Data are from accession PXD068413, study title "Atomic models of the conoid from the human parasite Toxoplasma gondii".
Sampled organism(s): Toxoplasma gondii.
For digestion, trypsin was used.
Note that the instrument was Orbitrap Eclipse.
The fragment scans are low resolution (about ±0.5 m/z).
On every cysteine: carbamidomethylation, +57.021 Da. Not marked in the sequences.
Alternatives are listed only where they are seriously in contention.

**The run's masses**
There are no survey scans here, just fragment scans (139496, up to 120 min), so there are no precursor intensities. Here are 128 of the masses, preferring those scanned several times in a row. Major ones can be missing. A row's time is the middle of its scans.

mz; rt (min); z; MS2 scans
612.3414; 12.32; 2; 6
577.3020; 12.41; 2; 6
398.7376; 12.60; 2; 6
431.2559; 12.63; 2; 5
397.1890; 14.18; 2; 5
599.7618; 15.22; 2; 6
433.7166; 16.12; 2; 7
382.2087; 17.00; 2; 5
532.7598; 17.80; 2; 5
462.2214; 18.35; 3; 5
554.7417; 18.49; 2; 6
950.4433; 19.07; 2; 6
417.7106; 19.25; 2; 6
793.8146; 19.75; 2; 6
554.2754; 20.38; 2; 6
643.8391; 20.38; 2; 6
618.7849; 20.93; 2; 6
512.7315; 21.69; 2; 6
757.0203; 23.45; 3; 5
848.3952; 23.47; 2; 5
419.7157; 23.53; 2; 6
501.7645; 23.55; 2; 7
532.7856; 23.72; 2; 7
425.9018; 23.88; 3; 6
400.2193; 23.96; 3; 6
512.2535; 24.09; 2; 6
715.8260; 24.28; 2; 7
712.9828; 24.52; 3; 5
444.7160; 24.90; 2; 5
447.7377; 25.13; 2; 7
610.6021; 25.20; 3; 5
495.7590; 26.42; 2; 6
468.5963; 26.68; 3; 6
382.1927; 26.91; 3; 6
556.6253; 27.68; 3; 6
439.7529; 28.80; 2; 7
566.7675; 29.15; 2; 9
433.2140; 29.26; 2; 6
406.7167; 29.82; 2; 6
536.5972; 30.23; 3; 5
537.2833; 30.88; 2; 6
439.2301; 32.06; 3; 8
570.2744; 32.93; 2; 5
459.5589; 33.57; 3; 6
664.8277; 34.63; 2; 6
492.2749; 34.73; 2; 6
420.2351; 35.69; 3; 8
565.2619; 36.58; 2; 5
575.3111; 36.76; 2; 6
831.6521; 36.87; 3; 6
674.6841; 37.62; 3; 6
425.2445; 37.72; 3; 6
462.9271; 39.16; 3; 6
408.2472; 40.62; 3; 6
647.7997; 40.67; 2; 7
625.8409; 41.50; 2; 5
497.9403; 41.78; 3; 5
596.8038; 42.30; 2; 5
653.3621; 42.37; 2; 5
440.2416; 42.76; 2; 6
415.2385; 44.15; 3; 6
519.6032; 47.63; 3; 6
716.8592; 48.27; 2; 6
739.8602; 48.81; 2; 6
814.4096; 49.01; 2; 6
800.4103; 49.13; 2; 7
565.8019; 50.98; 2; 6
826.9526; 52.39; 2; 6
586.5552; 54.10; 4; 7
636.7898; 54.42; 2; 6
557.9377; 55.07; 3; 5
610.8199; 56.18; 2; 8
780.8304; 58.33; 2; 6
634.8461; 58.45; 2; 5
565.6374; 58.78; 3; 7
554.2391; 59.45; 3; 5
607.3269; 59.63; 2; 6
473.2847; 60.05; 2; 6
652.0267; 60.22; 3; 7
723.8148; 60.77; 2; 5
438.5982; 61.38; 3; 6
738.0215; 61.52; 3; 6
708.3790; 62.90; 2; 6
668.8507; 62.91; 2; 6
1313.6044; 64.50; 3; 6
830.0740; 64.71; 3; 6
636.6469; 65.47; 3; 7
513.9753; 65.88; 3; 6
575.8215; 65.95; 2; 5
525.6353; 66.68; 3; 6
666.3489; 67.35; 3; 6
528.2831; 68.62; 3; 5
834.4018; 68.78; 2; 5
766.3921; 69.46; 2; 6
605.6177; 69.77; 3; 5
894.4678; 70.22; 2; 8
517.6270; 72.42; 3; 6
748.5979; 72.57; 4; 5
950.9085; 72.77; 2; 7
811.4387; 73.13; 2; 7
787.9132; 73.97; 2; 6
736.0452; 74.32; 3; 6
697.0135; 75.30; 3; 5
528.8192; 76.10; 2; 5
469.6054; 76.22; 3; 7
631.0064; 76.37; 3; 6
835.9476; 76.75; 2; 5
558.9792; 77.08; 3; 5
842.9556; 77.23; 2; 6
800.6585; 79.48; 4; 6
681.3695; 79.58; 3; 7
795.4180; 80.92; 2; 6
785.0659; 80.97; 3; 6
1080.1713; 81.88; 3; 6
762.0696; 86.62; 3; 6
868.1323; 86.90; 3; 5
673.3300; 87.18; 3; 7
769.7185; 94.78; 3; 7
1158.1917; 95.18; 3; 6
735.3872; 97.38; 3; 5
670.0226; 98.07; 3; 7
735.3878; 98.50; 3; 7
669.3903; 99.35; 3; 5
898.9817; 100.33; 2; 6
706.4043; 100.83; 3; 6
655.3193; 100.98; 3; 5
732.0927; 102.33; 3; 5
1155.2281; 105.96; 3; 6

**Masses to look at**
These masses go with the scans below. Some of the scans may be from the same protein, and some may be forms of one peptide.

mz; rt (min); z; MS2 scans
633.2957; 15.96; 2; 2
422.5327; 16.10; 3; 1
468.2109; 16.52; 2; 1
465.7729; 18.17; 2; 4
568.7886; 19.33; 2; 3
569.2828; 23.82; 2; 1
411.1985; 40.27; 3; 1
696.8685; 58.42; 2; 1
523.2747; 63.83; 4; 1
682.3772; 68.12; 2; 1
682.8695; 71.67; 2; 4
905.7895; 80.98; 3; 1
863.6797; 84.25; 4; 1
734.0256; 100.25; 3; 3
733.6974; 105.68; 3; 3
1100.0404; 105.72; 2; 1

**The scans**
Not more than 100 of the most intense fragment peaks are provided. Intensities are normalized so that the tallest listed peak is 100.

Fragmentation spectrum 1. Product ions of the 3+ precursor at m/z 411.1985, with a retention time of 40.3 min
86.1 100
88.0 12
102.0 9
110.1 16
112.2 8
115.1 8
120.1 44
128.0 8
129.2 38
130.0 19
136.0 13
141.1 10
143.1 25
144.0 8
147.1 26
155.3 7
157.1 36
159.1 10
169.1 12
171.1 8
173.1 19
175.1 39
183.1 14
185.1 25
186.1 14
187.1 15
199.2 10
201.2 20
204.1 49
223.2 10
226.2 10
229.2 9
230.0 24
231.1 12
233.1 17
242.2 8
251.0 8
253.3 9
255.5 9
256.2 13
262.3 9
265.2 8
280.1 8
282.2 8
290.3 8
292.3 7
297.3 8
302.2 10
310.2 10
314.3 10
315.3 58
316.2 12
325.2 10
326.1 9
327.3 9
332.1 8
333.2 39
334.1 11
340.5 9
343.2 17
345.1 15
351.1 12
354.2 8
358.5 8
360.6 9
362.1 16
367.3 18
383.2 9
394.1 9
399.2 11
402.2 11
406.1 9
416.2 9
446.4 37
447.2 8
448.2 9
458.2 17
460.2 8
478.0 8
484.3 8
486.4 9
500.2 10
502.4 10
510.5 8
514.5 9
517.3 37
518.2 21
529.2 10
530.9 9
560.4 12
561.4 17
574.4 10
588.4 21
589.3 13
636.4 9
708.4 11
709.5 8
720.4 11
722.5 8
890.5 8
Top hit: DGGIDDAAAIEGK, confident
From: Myosin-A (O00934)
Identified fragments: 86.1 = Imm-L/I | 88.0 = a1 | 129.2 = y1-H2O | 147.1 = y1 | 173.1 = b2 | 187.1 = y2-NH3 | 204.1 = y2 | 230.0 = b3 | 325.2 = b4-H2O | 333.2 = y3 | 343.2 = b4 | 446.4 = y4 | 447.2 = y4 13C | 458.2 = b5 | 517.3 = y5 | 588.4 = y6

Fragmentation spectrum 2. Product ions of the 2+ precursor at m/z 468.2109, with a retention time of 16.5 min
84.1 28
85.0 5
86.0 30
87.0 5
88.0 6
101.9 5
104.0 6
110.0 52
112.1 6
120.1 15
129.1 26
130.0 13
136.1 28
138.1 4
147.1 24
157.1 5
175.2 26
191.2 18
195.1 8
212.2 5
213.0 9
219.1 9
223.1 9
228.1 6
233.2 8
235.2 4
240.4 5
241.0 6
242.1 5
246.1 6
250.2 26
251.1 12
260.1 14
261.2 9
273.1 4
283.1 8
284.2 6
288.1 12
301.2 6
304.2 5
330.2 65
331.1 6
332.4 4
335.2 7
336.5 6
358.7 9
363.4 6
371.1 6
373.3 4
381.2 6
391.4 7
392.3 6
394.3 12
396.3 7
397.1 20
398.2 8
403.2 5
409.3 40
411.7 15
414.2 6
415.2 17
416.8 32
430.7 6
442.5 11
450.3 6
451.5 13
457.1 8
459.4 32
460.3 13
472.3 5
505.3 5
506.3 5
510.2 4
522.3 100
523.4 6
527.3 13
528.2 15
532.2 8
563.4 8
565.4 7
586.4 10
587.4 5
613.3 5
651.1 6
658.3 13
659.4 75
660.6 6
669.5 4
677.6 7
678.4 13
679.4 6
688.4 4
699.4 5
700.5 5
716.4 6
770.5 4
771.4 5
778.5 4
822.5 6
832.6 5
Top hit: QEDGDMLK, confident
From: Myosin-A (O00934)
Identified fragments: 86.0 = Imm-L/I | 104.0 = Imm-M | 129.1 = y1-H2O | 147.1 = y1 | 241.0 = b2-NH3 | 260.1 = y2 | 391.4 = y3 | 459.4 = parent-H2O^2 | 506.3 = y4 | 527.3 = b5-H2O | 528.2 = b5-NH3 | 563.4 = y5 | 658.3 = b6-H2O | 678.4 = y6 | 679.4 = y6 13C

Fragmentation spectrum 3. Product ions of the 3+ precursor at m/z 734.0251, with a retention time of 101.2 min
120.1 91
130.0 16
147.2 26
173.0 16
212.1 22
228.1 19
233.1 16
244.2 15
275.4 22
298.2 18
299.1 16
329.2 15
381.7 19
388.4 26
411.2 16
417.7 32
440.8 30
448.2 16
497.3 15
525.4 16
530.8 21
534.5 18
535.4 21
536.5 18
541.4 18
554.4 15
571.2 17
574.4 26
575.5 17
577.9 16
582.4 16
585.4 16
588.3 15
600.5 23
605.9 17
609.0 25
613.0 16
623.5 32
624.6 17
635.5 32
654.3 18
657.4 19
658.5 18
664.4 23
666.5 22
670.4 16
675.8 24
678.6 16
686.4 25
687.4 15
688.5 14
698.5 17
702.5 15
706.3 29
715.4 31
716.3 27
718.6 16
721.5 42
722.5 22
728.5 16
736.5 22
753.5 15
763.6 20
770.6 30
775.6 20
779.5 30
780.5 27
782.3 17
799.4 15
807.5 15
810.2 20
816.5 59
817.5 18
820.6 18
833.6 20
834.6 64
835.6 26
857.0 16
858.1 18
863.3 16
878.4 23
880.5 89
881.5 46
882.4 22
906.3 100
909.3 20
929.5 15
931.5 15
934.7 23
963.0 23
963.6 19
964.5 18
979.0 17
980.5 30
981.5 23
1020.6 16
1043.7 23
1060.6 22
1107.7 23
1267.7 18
Top hit: NNSLEQFFINITN[Deamidated]EM[Oxidation]LQK, confident
From: Myosin-A (O00934)
Identified fragments: 120.1 = Imm-F | 147.2 = y1 | 212.1 = b2-NH3 | 275.4 = y2 | 298.2 = b3-H2O | 388.4 = y3 | 411.2 = b4-H2O | 440.8 = y7^2 | 535.4 = y4 | 554.4 = y9^2 | 664.4 = y5 | 686.4 = b6 | 779.5 = y6 | 816.5 = b7-NH3 | 817.5 = b7-NH3 13C | 833.6 = b14^2 | 880.5 = y7 | 881.5 = y7 13C | 963.6 = b16^2 | 980.5 = b8 | 981.5 = b8 13C | 1043.7 = y17^2

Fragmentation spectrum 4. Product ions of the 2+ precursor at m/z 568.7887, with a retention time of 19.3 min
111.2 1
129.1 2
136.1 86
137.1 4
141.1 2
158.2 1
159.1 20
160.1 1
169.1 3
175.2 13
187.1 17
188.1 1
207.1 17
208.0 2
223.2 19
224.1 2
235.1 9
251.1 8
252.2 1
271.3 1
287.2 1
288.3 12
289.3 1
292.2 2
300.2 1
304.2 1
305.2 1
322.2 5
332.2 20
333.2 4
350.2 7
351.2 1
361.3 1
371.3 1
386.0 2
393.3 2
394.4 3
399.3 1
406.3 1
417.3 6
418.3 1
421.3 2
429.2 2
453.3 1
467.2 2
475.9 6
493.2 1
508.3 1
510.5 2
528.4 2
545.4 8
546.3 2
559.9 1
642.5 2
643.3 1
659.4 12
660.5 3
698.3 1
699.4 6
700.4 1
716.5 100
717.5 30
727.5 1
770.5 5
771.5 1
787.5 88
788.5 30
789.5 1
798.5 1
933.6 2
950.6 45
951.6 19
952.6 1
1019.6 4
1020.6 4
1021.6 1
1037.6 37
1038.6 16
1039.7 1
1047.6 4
Top hit: VSYAGNQEIR, confident
From: Myosin-A (O00934)
Identified fragments: 136.1 = Imm-Y | 159.1 = a2 | 169.1 = b2-H2O | 175.2 = y1 | 187.1 = b2 | 288.3 = y2 | 322.2 = a3 | 332.2 = b3-H2O | 350.2 = b3 | 351.2 = b3 13C | 394.4 = y7^2 | 417.3 = y3 | 418.3 = y3 13C | 421.3 = b4 | 475.9 = y8^2 | 528.4 = y4-NH3 | 545.4 = y4 | 546.3 = y4 13C | 659.4 = y5 | 660.5 = y5 13C | 699.4 = y6-NH3 | 700.4 = y6-NH3 13C | 716.5 = y6 | 717.5 = y6 13C | 770.5 = y7-NH3 | 771.5 = y7-NH3 13C | 787.5 = y7 | 788.5 = y7 13C | 933.6 = y8-NH3 | 950.6 = y8 | 951.6 = y8 13C | 1019.6 = y9-H2O | 1037.6 = y9 | 1038.6 = y9 13C

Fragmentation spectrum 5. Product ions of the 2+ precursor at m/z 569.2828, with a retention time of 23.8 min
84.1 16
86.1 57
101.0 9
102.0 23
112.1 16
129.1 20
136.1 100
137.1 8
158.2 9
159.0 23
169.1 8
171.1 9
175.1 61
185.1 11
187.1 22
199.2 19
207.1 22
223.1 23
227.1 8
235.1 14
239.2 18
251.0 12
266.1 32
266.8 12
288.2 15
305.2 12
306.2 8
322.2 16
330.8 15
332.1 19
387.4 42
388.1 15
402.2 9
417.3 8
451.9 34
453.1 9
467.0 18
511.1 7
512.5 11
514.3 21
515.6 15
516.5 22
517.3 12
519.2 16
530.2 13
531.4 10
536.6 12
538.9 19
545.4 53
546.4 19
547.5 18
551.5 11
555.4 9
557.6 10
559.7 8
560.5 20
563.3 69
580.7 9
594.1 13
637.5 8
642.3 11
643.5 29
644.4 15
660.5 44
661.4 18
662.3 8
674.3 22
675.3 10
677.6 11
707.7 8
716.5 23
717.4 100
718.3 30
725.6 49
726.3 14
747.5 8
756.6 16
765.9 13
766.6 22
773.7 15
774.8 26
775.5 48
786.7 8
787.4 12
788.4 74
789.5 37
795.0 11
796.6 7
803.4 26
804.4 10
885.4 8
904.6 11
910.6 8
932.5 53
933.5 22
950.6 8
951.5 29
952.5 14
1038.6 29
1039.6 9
Relative to scan 4, the neutral mass is about 0.99 Da heavier. Shared peaks include that scan's b2, y1, y2, y3 and y4.
Top hit: VSYAGN[Deamidated]QEIR, fairly confident; VSYAGNQ[Deamidated]EIR, doubtful
These differ only in where the modification sits.
From: Myosin-A (O00934)
Identified fragments (best match): 86.1 = Imm-L/I | 136.1 = Imm-Y | 158.2 = y1-NH3 | 169.1 = b2-H2O | 175.1 = y1 | 187.1 = b2 | 288.2 = y2 | 322.2 = a3 | 330.8 = y5^2 | 332.1 = b3-H2O | 417.3 = y3 | 511.1 = y9-H2O^2 | 545.4 = y4 | 546.4 = y4 13C | 560.5 = parent-H2O^2 | 660.5 = y5 | 661.4 = y5 13C | 717.4 = y6 | 718.3 = y6 13C | 788.4 = y7 | 789.5 = y7 13C | 951.5 = y8 | 952.5 = y8 13C | 1038.6 = y9 | 1039.6 = y9 13C

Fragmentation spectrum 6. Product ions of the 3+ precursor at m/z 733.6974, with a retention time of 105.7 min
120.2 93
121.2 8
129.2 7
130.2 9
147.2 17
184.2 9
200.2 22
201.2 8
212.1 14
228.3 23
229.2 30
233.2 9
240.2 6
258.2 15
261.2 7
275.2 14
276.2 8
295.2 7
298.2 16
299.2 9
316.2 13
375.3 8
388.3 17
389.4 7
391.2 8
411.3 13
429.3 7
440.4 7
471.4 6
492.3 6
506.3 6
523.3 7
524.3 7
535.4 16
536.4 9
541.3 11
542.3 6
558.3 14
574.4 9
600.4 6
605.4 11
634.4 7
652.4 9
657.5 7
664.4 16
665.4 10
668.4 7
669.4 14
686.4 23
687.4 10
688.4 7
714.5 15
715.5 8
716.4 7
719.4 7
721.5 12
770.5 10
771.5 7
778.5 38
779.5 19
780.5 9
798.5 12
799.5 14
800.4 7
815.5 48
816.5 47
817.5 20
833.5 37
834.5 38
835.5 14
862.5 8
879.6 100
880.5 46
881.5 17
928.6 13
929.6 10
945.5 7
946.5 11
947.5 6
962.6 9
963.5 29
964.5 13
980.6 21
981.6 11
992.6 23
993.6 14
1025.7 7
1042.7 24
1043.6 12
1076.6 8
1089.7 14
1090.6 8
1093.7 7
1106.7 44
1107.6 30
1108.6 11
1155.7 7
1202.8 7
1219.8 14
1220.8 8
Relative to scan 3, this peptide measures about 0.98 Da lighter. Recurring here: that scan's b6, b8, y1, y2, y3, y4, y5 and y7^2.
Top hit: NNSLEQFFINITNEM[Oxidation]LQK, confident
From: Myosin-A (O00934)
Identified fragments: 120.2 = Imm-F | 129.2 = y1-H2O | 130.2 = y1-NH3 | 147.2 = y1 | 212.1 = b2-NH3 | 229.2 = b2 | 258.2 = y2-NH3 | 275.2 = y2 | 298.2 = b3-H2O | 316.2 = b3 | 388.3 = y3 | 411.3 = b4-H2O | 429.3 = b4 | 440.4 = y7^2 | 535.4 = y4 | 541.3 = b5-NH3 | 558.3 = b5 | 664.4 = y5 | 668.4 = b6-H2O | 686.4 = b6 | 687.4 = b6 13C | 778.5 = y6 | 779.5 = y6 13C | 815.5 = b7-H2O | 833.5 = b7 | 862.5 = y7-NH3 | 879.6 = y7 | 880.5 = y7 13C | 980.6 = b8 | 981.6 = b8 13C | 992.6 = y8 | 993.6 = y8 13C | 1076.6 = b9-NH3 | 1089.7 = y9-NH3 | 1090.6 = y9-NH3 13C | 1093.7 = b9 | 1106.7 = y9 | 1107.6 = y9 13C | 1219.8 = y10 | 1220.8 = y10 13C

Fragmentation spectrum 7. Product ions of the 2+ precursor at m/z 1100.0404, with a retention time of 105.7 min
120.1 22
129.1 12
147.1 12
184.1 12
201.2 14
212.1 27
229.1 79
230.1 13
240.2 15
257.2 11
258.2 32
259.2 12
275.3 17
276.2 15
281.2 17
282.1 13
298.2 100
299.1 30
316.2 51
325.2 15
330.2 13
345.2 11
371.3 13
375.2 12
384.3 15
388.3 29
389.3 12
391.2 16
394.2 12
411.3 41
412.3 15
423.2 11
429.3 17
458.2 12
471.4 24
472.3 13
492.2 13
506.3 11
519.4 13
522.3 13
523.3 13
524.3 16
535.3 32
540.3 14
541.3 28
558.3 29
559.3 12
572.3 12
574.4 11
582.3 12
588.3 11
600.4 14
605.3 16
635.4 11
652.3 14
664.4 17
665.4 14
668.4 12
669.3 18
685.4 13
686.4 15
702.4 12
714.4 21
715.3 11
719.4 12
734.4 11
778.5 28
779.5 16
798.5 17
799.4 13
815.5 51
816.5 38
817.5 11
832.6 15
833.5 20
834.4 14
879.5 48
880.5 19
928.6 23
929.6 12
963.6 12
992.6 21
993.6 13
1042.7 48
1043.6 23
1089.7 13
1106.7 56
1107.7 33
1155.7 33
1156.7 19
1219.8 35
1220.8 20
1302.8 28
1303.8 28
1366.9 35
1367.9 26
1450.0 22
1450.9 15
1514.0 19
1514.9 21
The same neutral mass as scan 6, at another charge and at about the same time. Recurring here: scan 6's y3, y4, y5, y6, y7, y8, y9 and y10.
Top hit: NNSLEQFFINITNEM[Oxidation]LQK, confident
From: Myosin-A (O00934)
Identified fragments: 120.1 = Imm-F | 129.1 = y1-H2O | 147.1 = y1 | 201.2 = a2 | 212.1 = b2-NH3 | 229.1 = b2 | 257.2 = y2-H2O | 275.3 = y2 | 298.2 = b3-H2O | 316.2 = b3 | 371.3 = y3-NH3 | 388.3 = y3 | 411.3 = b4-H2O | 429.3 = b4 | 535.3 = y4 | 540.3 = b5-H2O | 541.3 = b5-NH3 | 558.3 = b5 | 559.3 = b5 13C | 664.4 = y5 | 668.4 = b6-H2O | 669.3 = b6-NH3 | 686.4 = b6 | 778.5 = y6 | 779.5 = y6 13C | 815.5 = b7-H2O | 833.5 = b7 | 834.4 = b7 13C | 879.5 = y7 | 880.5 = y7 13C | 963.6 = b8-NH3 | 992.6 = y8 | 993.6 = y8 13C | 1106.7 = y9 | 1107.7 = y9 13C | 1219.8 = y10 | 1220.8 = y10 13C | 1366.9 = y11 | 1367.9 = y11 13C | 1514.0 = y12 | 1514.9 = y12 13C

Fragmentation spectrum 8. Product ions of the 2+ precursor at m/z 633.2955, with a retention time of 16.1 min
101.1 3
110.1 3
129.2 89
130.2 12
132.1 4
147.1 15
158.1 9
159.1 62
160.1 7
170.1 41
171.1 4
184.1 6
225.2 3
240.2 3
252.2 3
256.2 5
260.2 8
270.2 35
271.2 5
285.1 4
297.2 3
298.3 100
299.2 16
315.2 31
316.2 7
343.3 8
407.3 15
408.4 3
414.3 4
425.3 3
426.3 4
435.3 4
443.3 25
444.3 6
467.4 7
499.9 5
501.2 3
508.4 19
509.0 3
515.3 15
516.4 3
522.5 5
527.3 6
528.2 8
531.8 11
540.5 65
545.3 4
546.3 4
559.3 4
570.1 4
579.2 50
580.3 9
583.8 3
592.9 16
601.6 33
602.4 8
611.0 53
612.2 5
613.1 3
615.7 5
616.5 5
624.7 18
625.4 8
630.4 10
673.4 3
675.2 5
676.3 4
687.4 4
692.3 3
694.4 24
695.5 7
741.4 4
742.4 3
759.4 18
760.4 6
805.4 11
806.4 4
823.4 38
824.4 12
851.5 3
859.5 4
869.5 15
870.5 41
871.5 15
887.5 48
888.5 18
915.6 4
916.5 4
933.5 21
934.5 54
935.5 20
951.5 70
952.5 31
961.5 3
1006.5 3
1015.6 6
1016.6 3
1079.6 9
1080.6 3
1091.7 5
Top hit: WKQEDGDM[Oxidation]LK, confident
From: Myosin-A (O00934)
Identified fragments: 129.2 = y1-H2O | 147.1 = y1 | 260.2 = y2 | 297.2 = b2-H2O | 298.3 = b2-NH3 | 315.2 = b2 | 407.3 = y3 | 408.4 = y3 13C | 425.3 = b3-H2O | 426.3 = b3-NH3 | 443.3 = b3 | 444.3 = b3 13C | 540.5 = y9^2 | 579.2 = y5 | 580.3 = y5 13C | 624.7 = parent-H2O^2 | 687.4 = b5 | 694.4 = y6 | 695.5 = y6 13C | 805.4 = y7-H2O | 823.4 = y7 | 824.4 = y7 13C | 859.5 = b7 | 933.5 = y8-H2O | 934.5 = y8-NH3 | 935.5 = y8-NH3 13C | 951.5 = y8 | 952.5 = y8 13C | 1006.5 = b8 | 1079.6 = y9 | 1080.6 = y9 13C

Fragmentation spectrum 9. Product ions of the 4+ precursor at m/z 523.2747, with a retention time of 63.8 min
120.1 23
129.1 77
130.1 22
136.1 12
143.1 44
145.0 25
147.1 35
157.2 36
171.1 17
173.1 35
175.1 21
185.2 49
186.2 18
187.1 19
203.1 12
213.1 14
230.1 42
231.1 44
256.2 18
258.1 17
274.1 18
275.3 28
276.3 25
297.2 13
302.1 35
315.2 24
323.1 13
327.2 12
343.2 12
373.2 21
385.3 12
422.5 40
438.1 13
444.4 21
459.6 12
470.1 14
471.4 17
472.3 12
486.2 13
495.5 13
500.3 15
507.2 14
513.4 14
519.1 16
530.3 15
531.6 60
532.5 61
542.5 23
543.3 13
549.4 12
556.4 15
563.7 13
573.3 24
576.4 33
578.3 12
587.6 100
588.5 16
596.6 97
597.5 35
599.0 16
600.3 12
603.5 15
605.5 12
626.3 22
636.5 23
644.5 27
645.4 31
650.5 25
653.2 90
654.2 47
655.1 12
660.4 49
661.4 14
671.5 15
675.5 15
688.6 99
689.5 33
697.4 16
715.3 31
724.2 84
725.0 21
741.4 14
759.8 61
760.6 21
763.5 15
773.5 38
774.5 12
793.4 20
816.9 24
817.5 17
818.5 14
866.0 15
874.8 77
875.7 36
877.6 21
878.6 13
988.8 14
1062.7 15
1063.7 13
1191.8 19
Against scan 1, this peptide measures about 858.50 Da heavier. The peaks in common include that scan's b2, b3, b4 and y1. Moved by the same mass: that scan's y2 to 1062.7 (y9 here), y3 to 1191.8 (y10 here).
Top hit: DGGIDDAAAIEGKNLEVFKK, confident
From: Myosin-A (O00934)
Identified fragments: 120.1 = Imm-F | 129.1 = y1-H2O | 145.0 = a2 | 147.1 = y1 | 173.1 = b2 | 230.1 = b3 | 275.3 = y2 | 343.2 = b4 | 422.5 = y3 | 519.1 = parent-H2O^4 | 573.3 = b6 | 596.6 = y10^2 | 626.3 = b7-H2O | 650.5 = y5 | 653.2 = y11^2 | 688.6 = y12^2 | 715.3 = b8 | 724.2 = y13^2 | 759.8 = y14^2 | 763.5 = y6 | 874.8 = y16^2 | 877.6 = y7 | 878.6 = y7 13C | 1062.7 = y9 | 1191.8 = y10

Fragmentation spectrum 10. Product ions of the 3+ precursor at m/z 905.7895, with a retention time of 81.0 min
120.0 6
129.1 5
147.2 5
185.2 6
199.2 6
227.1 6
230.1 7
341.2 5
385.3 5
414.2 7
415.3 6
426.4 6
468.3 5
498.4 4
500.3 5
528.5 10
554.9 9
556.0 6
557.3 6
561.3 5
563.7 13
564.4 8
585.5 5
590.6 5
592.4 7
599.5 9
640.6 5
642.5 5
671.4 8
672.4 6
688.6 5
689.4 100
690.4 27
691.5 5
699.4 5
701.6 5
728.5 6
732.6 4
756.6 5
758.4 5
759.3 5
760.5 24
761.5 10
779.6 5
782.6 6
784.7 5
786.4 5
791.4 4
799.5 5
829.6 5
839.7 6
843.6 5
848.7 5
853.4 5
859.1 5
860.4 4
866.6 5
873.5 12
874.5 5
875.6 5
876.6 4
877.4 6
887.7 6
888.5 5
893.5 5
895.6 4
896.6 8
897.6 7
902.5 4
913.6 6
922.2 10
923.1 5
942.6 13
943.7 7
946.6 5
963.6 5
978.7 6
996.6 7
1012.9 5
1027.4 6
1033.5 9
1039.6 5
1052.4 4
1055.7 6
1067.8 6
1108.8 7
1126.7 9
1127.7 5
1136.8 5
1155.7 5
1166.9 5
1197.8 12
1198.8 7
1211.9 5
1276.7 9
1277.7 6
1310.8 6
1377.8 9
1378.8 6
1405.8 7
Top hit: ILTAKN[Deamidated]NSVLAALEDQCLAPGGSDEK, leaning; ILTAKNN[Deamidated]SVLAALEDQCLAPGGSDEK, doubtful
These differ only in where the modification sits.
From: Myosin-A (O00934)
Identified fragments (best match): 147.2 = y1 | 528.5 = b10^2 | 554.9 = b11-H2O^2 | 563.7 = b11^2 | 592.4 = y6 | 599.5 = b12^2 | 642.5 = b6 | 671.4 = y7-H2O | 689.4 = y7 | 690.4 = y7 13C | 756.6 = b7 | 760.5 = y8 | 761.5 = y8 13C | 843.6 = b8 | 873.5 = y9 | 874.5 = y9 13C | 887.7 = y17^2 | 922.2 = b17^2 | 942.6 = b9 | 943.7 = b9 13C | 978.7 = b18^2 | 1033.5 = y10 | 1055.7 = b10 | 1126.7 = b11 | 1127.7 = b11 13C | 1197.8 = b12 | 1198.8 = b12 13C | 1276.7 = y12 | 1277.7 = y12 13C | 1310.8 = b13 | 1405.8 = y13

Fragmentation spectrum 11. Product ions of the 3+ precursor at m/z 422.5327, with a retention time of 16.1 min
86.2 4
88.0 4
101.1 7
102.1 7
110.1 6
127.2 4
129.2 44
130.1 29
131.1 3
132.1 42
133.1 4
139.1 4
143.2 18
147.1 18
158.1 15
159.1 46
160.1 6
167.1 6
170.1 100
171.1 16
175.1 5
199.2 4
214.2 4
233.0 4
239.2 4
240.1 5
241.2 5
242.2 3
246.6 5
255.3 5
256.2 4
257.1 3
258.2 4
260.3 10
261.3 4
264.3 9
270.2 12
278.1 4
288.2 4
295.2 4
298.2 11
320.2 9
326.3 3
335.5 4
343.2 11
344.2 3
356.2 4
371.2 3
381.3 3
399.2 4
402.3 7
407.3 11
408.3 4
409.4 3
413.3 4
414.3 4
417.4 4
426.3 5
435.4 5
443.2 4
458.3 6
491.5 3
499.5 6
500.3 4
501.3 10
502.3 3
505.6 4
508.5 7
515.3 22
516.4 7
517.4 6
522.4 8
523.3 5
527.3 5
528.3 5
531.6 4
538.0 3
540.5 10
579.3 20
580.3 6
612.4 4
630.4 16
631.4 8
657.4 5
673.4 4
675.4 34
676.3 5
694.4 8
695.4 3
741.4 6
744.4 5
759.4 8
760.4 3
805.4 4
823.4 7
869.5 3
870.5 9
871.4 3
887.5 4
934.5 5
The same neutral mass as scan 8, in a different charge state and at about the same time. Shared peaks include that scan's b3, y1, y2, y3, y5, y6, y7 and y9^2.
Top hit: WKQEDGDM[Oxidation]LK, confident
From: Myosin-A (O00934)
Identified fragments: 86.2 = Imm-L/I | 129.2 = y1-H2O | 147.1 = y1 | 158.1 = b2^2 | 159.1 = Imm-W | 260.3 = y2 | 298.2 = b2-NH3 | 407.3 = y3 | 408.3 = y3 13C | 426.3 = b3-NH3 | 443.2 = b3 | 522.4 = y4 | 540.5 = y9^2 | 579.3 = y5 | 580.3 = y5 13C | 694.4 = y6 | 695.4 = y6 13C | 744.4 = b6 | 823.4 = y7

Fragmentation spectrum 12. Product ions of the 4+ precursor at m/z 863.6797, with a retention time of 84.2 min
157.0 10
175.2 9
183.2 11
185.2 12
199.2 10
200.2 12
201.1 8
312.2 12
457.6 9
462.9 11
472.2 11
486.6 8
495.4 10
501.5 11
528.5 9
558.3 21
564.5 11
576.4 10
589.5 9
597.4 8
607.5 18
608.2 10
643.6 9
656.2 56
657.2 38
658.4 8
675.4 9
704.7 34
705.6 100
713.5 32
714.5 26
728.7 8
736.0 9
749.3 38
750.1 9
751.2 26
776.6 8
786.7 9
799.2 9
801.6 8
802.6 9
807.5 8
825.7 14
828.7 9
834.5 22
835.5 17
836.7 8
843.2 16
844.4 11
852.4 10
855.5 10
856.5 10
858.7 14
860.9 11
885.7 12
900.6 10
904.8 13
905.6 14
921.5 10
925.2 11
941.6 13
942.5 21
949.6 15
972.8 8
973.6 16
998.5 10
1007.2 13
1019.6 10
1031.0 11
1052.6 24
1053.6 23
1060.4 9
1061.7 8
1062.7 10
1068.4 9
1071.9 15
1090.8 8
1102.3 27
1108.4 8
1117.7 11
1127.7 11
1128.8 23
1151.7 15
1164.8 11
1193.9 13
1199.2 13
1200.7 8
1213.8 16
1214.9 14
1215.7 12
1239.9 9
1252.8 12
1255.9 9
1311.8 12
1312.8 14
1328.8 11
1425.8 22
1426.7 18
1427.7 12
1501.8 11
Top hit: ILTAKNN[Deamidated]SVLAALEDQCLAPGGSDEKFLSTCK, tentative; ILTAKN[Deamidated]NSVLAALEDQCLAPGGSDEKFLSTCK, tentative
These differ only in where the modification sits.
From: Myosin-A (O00934)
Identified fragments (best match): 199.2 = a2 | 495.4 = y4 | 528.5 = b10^2 | 656.2 = b13^2 | 713.5 = y13^2 | 749.3 = y14^2 | 885.7 = y16^2 | 942.5 = b9 | 949.6 = y17^2 | 1007.2 = y18^2 | 1062.7 = b20^2 or y19-H2O^2 | 1199.2 = y22^2 | 1255.9 = y23^2 | 1425.8 = y13 | 1426.7 = y13 13C

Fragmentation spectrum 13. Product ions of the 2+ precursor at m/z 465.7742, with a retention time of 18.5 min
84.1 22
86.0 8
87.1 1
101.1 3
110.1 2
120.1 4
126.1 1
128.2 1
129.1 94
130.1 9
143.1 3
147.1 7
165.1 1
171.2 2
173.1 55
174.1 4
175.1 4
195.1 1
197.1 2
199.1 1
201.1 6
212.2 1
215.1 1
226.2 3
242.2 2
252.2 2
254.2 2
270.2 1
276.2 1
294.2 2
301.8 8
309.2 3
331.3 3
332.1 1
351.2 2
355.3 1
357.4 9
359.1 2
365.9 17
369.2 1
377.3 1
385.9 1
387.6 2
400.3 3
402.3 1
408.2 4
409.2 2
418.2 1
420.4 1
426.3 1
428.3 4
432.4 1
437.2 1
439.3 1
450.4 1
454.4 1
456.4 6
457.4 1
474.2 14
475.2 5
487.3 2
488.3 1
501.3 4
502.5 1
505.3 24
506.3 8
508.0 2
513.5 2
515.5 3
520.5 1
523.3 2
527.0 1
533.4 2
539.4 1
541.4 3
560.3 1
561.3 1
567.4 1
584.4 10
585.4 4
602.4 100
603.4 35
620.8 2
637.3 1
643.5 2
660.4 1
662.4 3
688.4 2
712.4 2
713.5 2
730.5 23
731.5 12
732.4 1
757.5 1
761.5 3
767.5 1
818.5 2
Top hit: SIKPPGGFK, confident
From: Myosin-A (O00934)
Identified fragments: 86.0 = Imm-L/I | 120.1 = Imm-F | 129.1 = y1-H2O | 147.1 = y1 | 173.1 = a2 | 201.1 = b2 | 301.8 = y6^2 | 351.2 = y3 | 365.9 = y7^2 | 505.3 = y5 | 602.4 = y6 | 603.4 = y6 13C | 712.4 = y7-H2O | 730.5 = y7 | 731.5 = y7 13C

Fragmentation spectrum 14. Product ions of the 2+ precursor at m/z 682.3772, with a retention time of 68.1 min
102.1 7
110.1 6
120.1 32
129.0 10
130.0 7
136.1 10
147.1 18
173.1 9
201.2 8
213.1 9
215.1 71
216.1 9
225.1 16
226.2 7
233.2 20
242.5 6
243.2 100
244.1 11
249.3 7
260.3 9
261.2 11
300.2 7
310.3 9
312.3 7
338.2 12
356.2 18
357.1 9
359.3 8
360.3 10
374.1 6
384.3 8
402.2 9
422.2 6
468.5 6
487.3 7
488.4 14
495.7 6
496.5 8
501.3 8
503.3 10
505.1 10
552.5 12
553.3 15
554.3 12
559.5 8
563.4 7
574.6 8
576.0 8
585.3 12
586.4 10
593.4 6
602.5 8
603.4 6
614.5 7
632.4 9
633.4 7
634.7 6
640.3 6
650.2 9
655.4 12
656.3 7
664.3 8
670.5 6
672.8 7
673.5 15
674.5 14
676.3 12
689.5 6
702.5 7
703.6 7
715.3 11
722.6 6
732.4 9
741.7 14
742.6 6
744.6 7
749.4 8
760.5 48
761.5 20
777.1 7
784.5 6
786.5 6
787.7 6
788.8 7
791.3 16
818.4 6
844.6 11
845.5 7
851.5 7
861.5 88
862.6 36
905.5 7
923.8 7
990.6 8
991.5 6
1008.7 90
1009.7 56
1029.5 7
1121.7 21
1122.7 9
Top hit: ELIFTSNAEVIK, confident
From: Myosin-A (O00934)
Identified fragments: 102.1 = a1 | 120.1 = Imm-F | 147.1 = y1 | 215.1 = a2 | 225.1 = b2-H2O | 243.2 = b2 | 260.3 = y2 | 338.2 = b3-H2O | 356.2 = b3 | 359.3 = y3 | 488.4 = y4 | 503.3 = b4 | 559.5 = y5 | 655.4 = y6-H2O | 760.5 = y7 | 761.5 = y7 13C | 861.5 = y8 | 862.6 = y8 13C | 990.6 = y9-H2O | 1008.7 = y9 | 1009.7 = y9 13C | 1121.7 = y10 | 1122.7 = y10 13C

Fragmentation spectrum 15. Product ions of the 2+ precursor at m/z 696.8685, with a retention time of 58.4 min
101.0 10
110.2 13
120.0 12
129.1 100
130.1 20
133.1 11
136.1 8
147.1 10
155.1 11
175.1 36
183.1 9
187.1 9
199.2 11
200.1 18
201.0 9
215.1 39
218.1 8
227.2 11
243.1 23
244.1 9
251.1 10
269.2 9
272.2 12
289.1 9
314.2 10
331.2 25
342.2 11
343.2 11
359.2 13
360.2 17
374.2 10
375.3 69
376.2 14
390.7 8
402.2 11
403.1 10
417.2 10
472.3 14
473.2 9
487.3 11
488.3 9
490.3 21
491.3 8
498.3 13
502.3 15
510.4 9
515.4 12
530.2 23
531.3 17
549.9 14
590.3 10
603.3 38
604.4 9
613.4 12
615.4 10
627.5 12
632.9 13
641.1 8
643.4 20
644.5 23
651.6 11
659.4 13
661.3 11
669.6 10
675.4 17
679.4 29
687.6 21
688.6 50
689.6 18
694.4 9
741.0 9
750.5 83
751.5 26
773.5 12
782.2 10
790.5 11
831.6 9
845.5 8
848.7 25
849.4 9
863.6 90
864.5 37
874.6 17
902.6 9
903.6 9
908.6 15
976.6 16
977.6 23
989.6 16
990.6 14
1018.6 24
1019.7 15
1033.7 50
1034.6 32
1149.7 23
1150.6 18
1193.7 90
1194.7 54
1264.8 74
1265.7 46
Top hit: KACGLLFLDAER, confident
From: Myosin-A (O00934)
Identified fragments: 175.1 = y1 | 183.1 = b2-NH3 | 342.2 = b3-H2O | 360.2 = b3 | 375.3 = y3 | 376.2 = y3 13C | 417.2 = b4 | 472.3 = y4-H2O | 490.3 = y4 | 491.3 = y4 13C | 530.2 = b5 | 603.3 = y5 | 604.4 = y5 13C | 632.9 = y11^2 | 643.4 = b6 | 750.5 = y6 | 751.5 = y6 13C | 773.5 = b7-NH3 | 790.5 = b7 | 845.5 = y7-H2O | 863.6 = y7 | 864.5 = y7 13C | 903.6 = b8 | 976.6 = y8 | 1018.6 = b9 | 1019.7 = b9 13C | 1033.7 = y9 | 1034.6 = y9 13C | 1193.7 = y10 | 1194.7 = y10 13C | 1264.8 = y11 | 1265.7 = y11 13C

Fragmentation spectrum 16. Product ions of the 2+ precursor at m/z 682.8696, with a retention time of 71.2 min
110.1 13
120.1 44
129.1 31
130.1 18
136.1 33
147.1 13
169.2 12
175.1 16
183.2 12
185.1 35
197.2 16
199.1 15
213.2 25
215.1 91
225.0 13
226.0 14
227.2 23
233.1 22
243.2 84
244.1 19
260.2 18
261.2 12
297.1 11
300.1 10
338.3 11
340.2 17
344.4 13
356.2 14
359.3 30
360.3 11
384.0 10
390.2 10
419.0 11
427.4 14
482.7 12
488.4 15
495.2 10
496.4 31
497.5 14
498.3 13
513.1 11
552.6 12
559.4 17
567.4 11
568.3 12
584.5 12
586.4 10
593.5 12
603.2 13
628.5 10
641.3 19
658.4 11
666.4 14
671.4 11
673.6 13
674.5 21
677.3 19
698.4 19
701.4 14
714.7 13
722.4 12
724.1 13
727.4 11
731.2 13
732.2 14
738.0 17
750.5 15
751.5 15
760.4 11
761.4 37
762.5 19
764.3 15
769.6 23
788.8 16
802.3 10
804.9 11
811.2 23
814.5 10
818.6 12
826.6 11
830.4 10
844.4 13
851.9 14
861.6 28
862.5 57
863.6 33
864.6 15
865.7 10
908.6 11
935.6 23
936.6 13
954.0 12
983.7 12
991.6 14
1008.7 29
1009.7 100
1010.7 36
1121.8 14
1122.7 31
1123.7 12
Compared with scan 14, this peptide measures about 0.98 Da heavier. The peaks in common include that scan's b2, b3, y1, y2, y3, y4 and y5.
Top hit: ELIFTSN[Deamidated]AEVIK, fairly confident
From: Myosin-A (O00934)
Identified fragments: 120.1 = Imm-F | 129.1 = y1-H2O | 147.1 = y1 | 215.1 = a2 | 225.0 = b2-H2O | 243.2 = b2 | 260.2 = y2 | 338.3 = b3-H2O | 356.2 = b3 | 359.3 = y3 | 488.4 = y4 | 559.4 = y5 | 586.4 = b5-H2O | 761.4 = y7 | 762.5 = y7 13C | 862.5 = y8 | 863.6 = y8 13C | 1009.7 = y9 | 1010.7 = y9 13C | 1122.7 = y10 | 1123.7 = y10 13C

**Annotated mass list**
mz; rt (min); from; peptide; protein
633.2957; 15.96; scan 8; WKQEDGDM[Oxidation]LK; Myosin-A (O00934)
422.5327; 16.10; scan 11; WKQEDGDM[Oxidation]LK; Myosin-A (O00934)
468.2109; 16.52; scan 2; QEDGDMLK; Myosin-A (O00934)
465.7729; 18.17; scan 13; SIKPPGGFK; Myosin-A (O00934)
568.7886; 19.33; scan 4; VSYAGNQEIR; Myosin-A (O00934)
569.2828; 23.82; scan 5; VSYAGN[Deamidated]QEIR (site uncertain); Myosin-A (O00934)
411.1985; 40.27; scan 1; DGGIDDAAAIEGK; Myosin-A (O00934)
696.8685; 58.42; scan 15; KACGLLFLDAER; Myosin-A (O00934)
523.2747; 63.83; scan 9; DGGIDDAAAIEGKNLEVFKK; Myosin-A (O00934)
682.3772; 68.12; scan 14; ELIFTSNAEVIK; Myosin-A (O00934)
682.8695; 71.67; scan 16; ELIFTSN[Deamidated]AEVIK; Myosin-A (O00934)
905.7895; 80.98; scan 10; ILTAKN[Deamidated]NSVLAALEDQCLAPGGSDEK (site uncertain); Myosin-A (O00934)
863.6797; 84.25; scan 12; ILTAKNN[Deamidated]SVLAALEDQCLAPGGSDEKFLSTCK (site uncertain); Myosin-A (O00934)
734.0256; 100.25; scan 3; NNSLEQFFINITN[Deamidated]EM[Oxidation]LQK; Myosin-A (O00934)
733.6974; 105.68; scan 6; NNSLEQFFINITNEM[Oxidation]LQK; Myosin-A (O00934)
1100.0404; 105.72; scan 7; NNSLEQFFINITNEM[Oxidation]LQK; Myosin-A (O00934)

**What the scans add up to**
- Scans 1, 2, 3, 4, 5, 6, 7, 8, 9, 10, 11, 12, 13, 14, 15 and 16: 11 peptides of Myosin-A (O00934). These scans cover residues 374-404, 413-422, 425-434, 456-464, 480-497 and 520-563 of its 831 residues.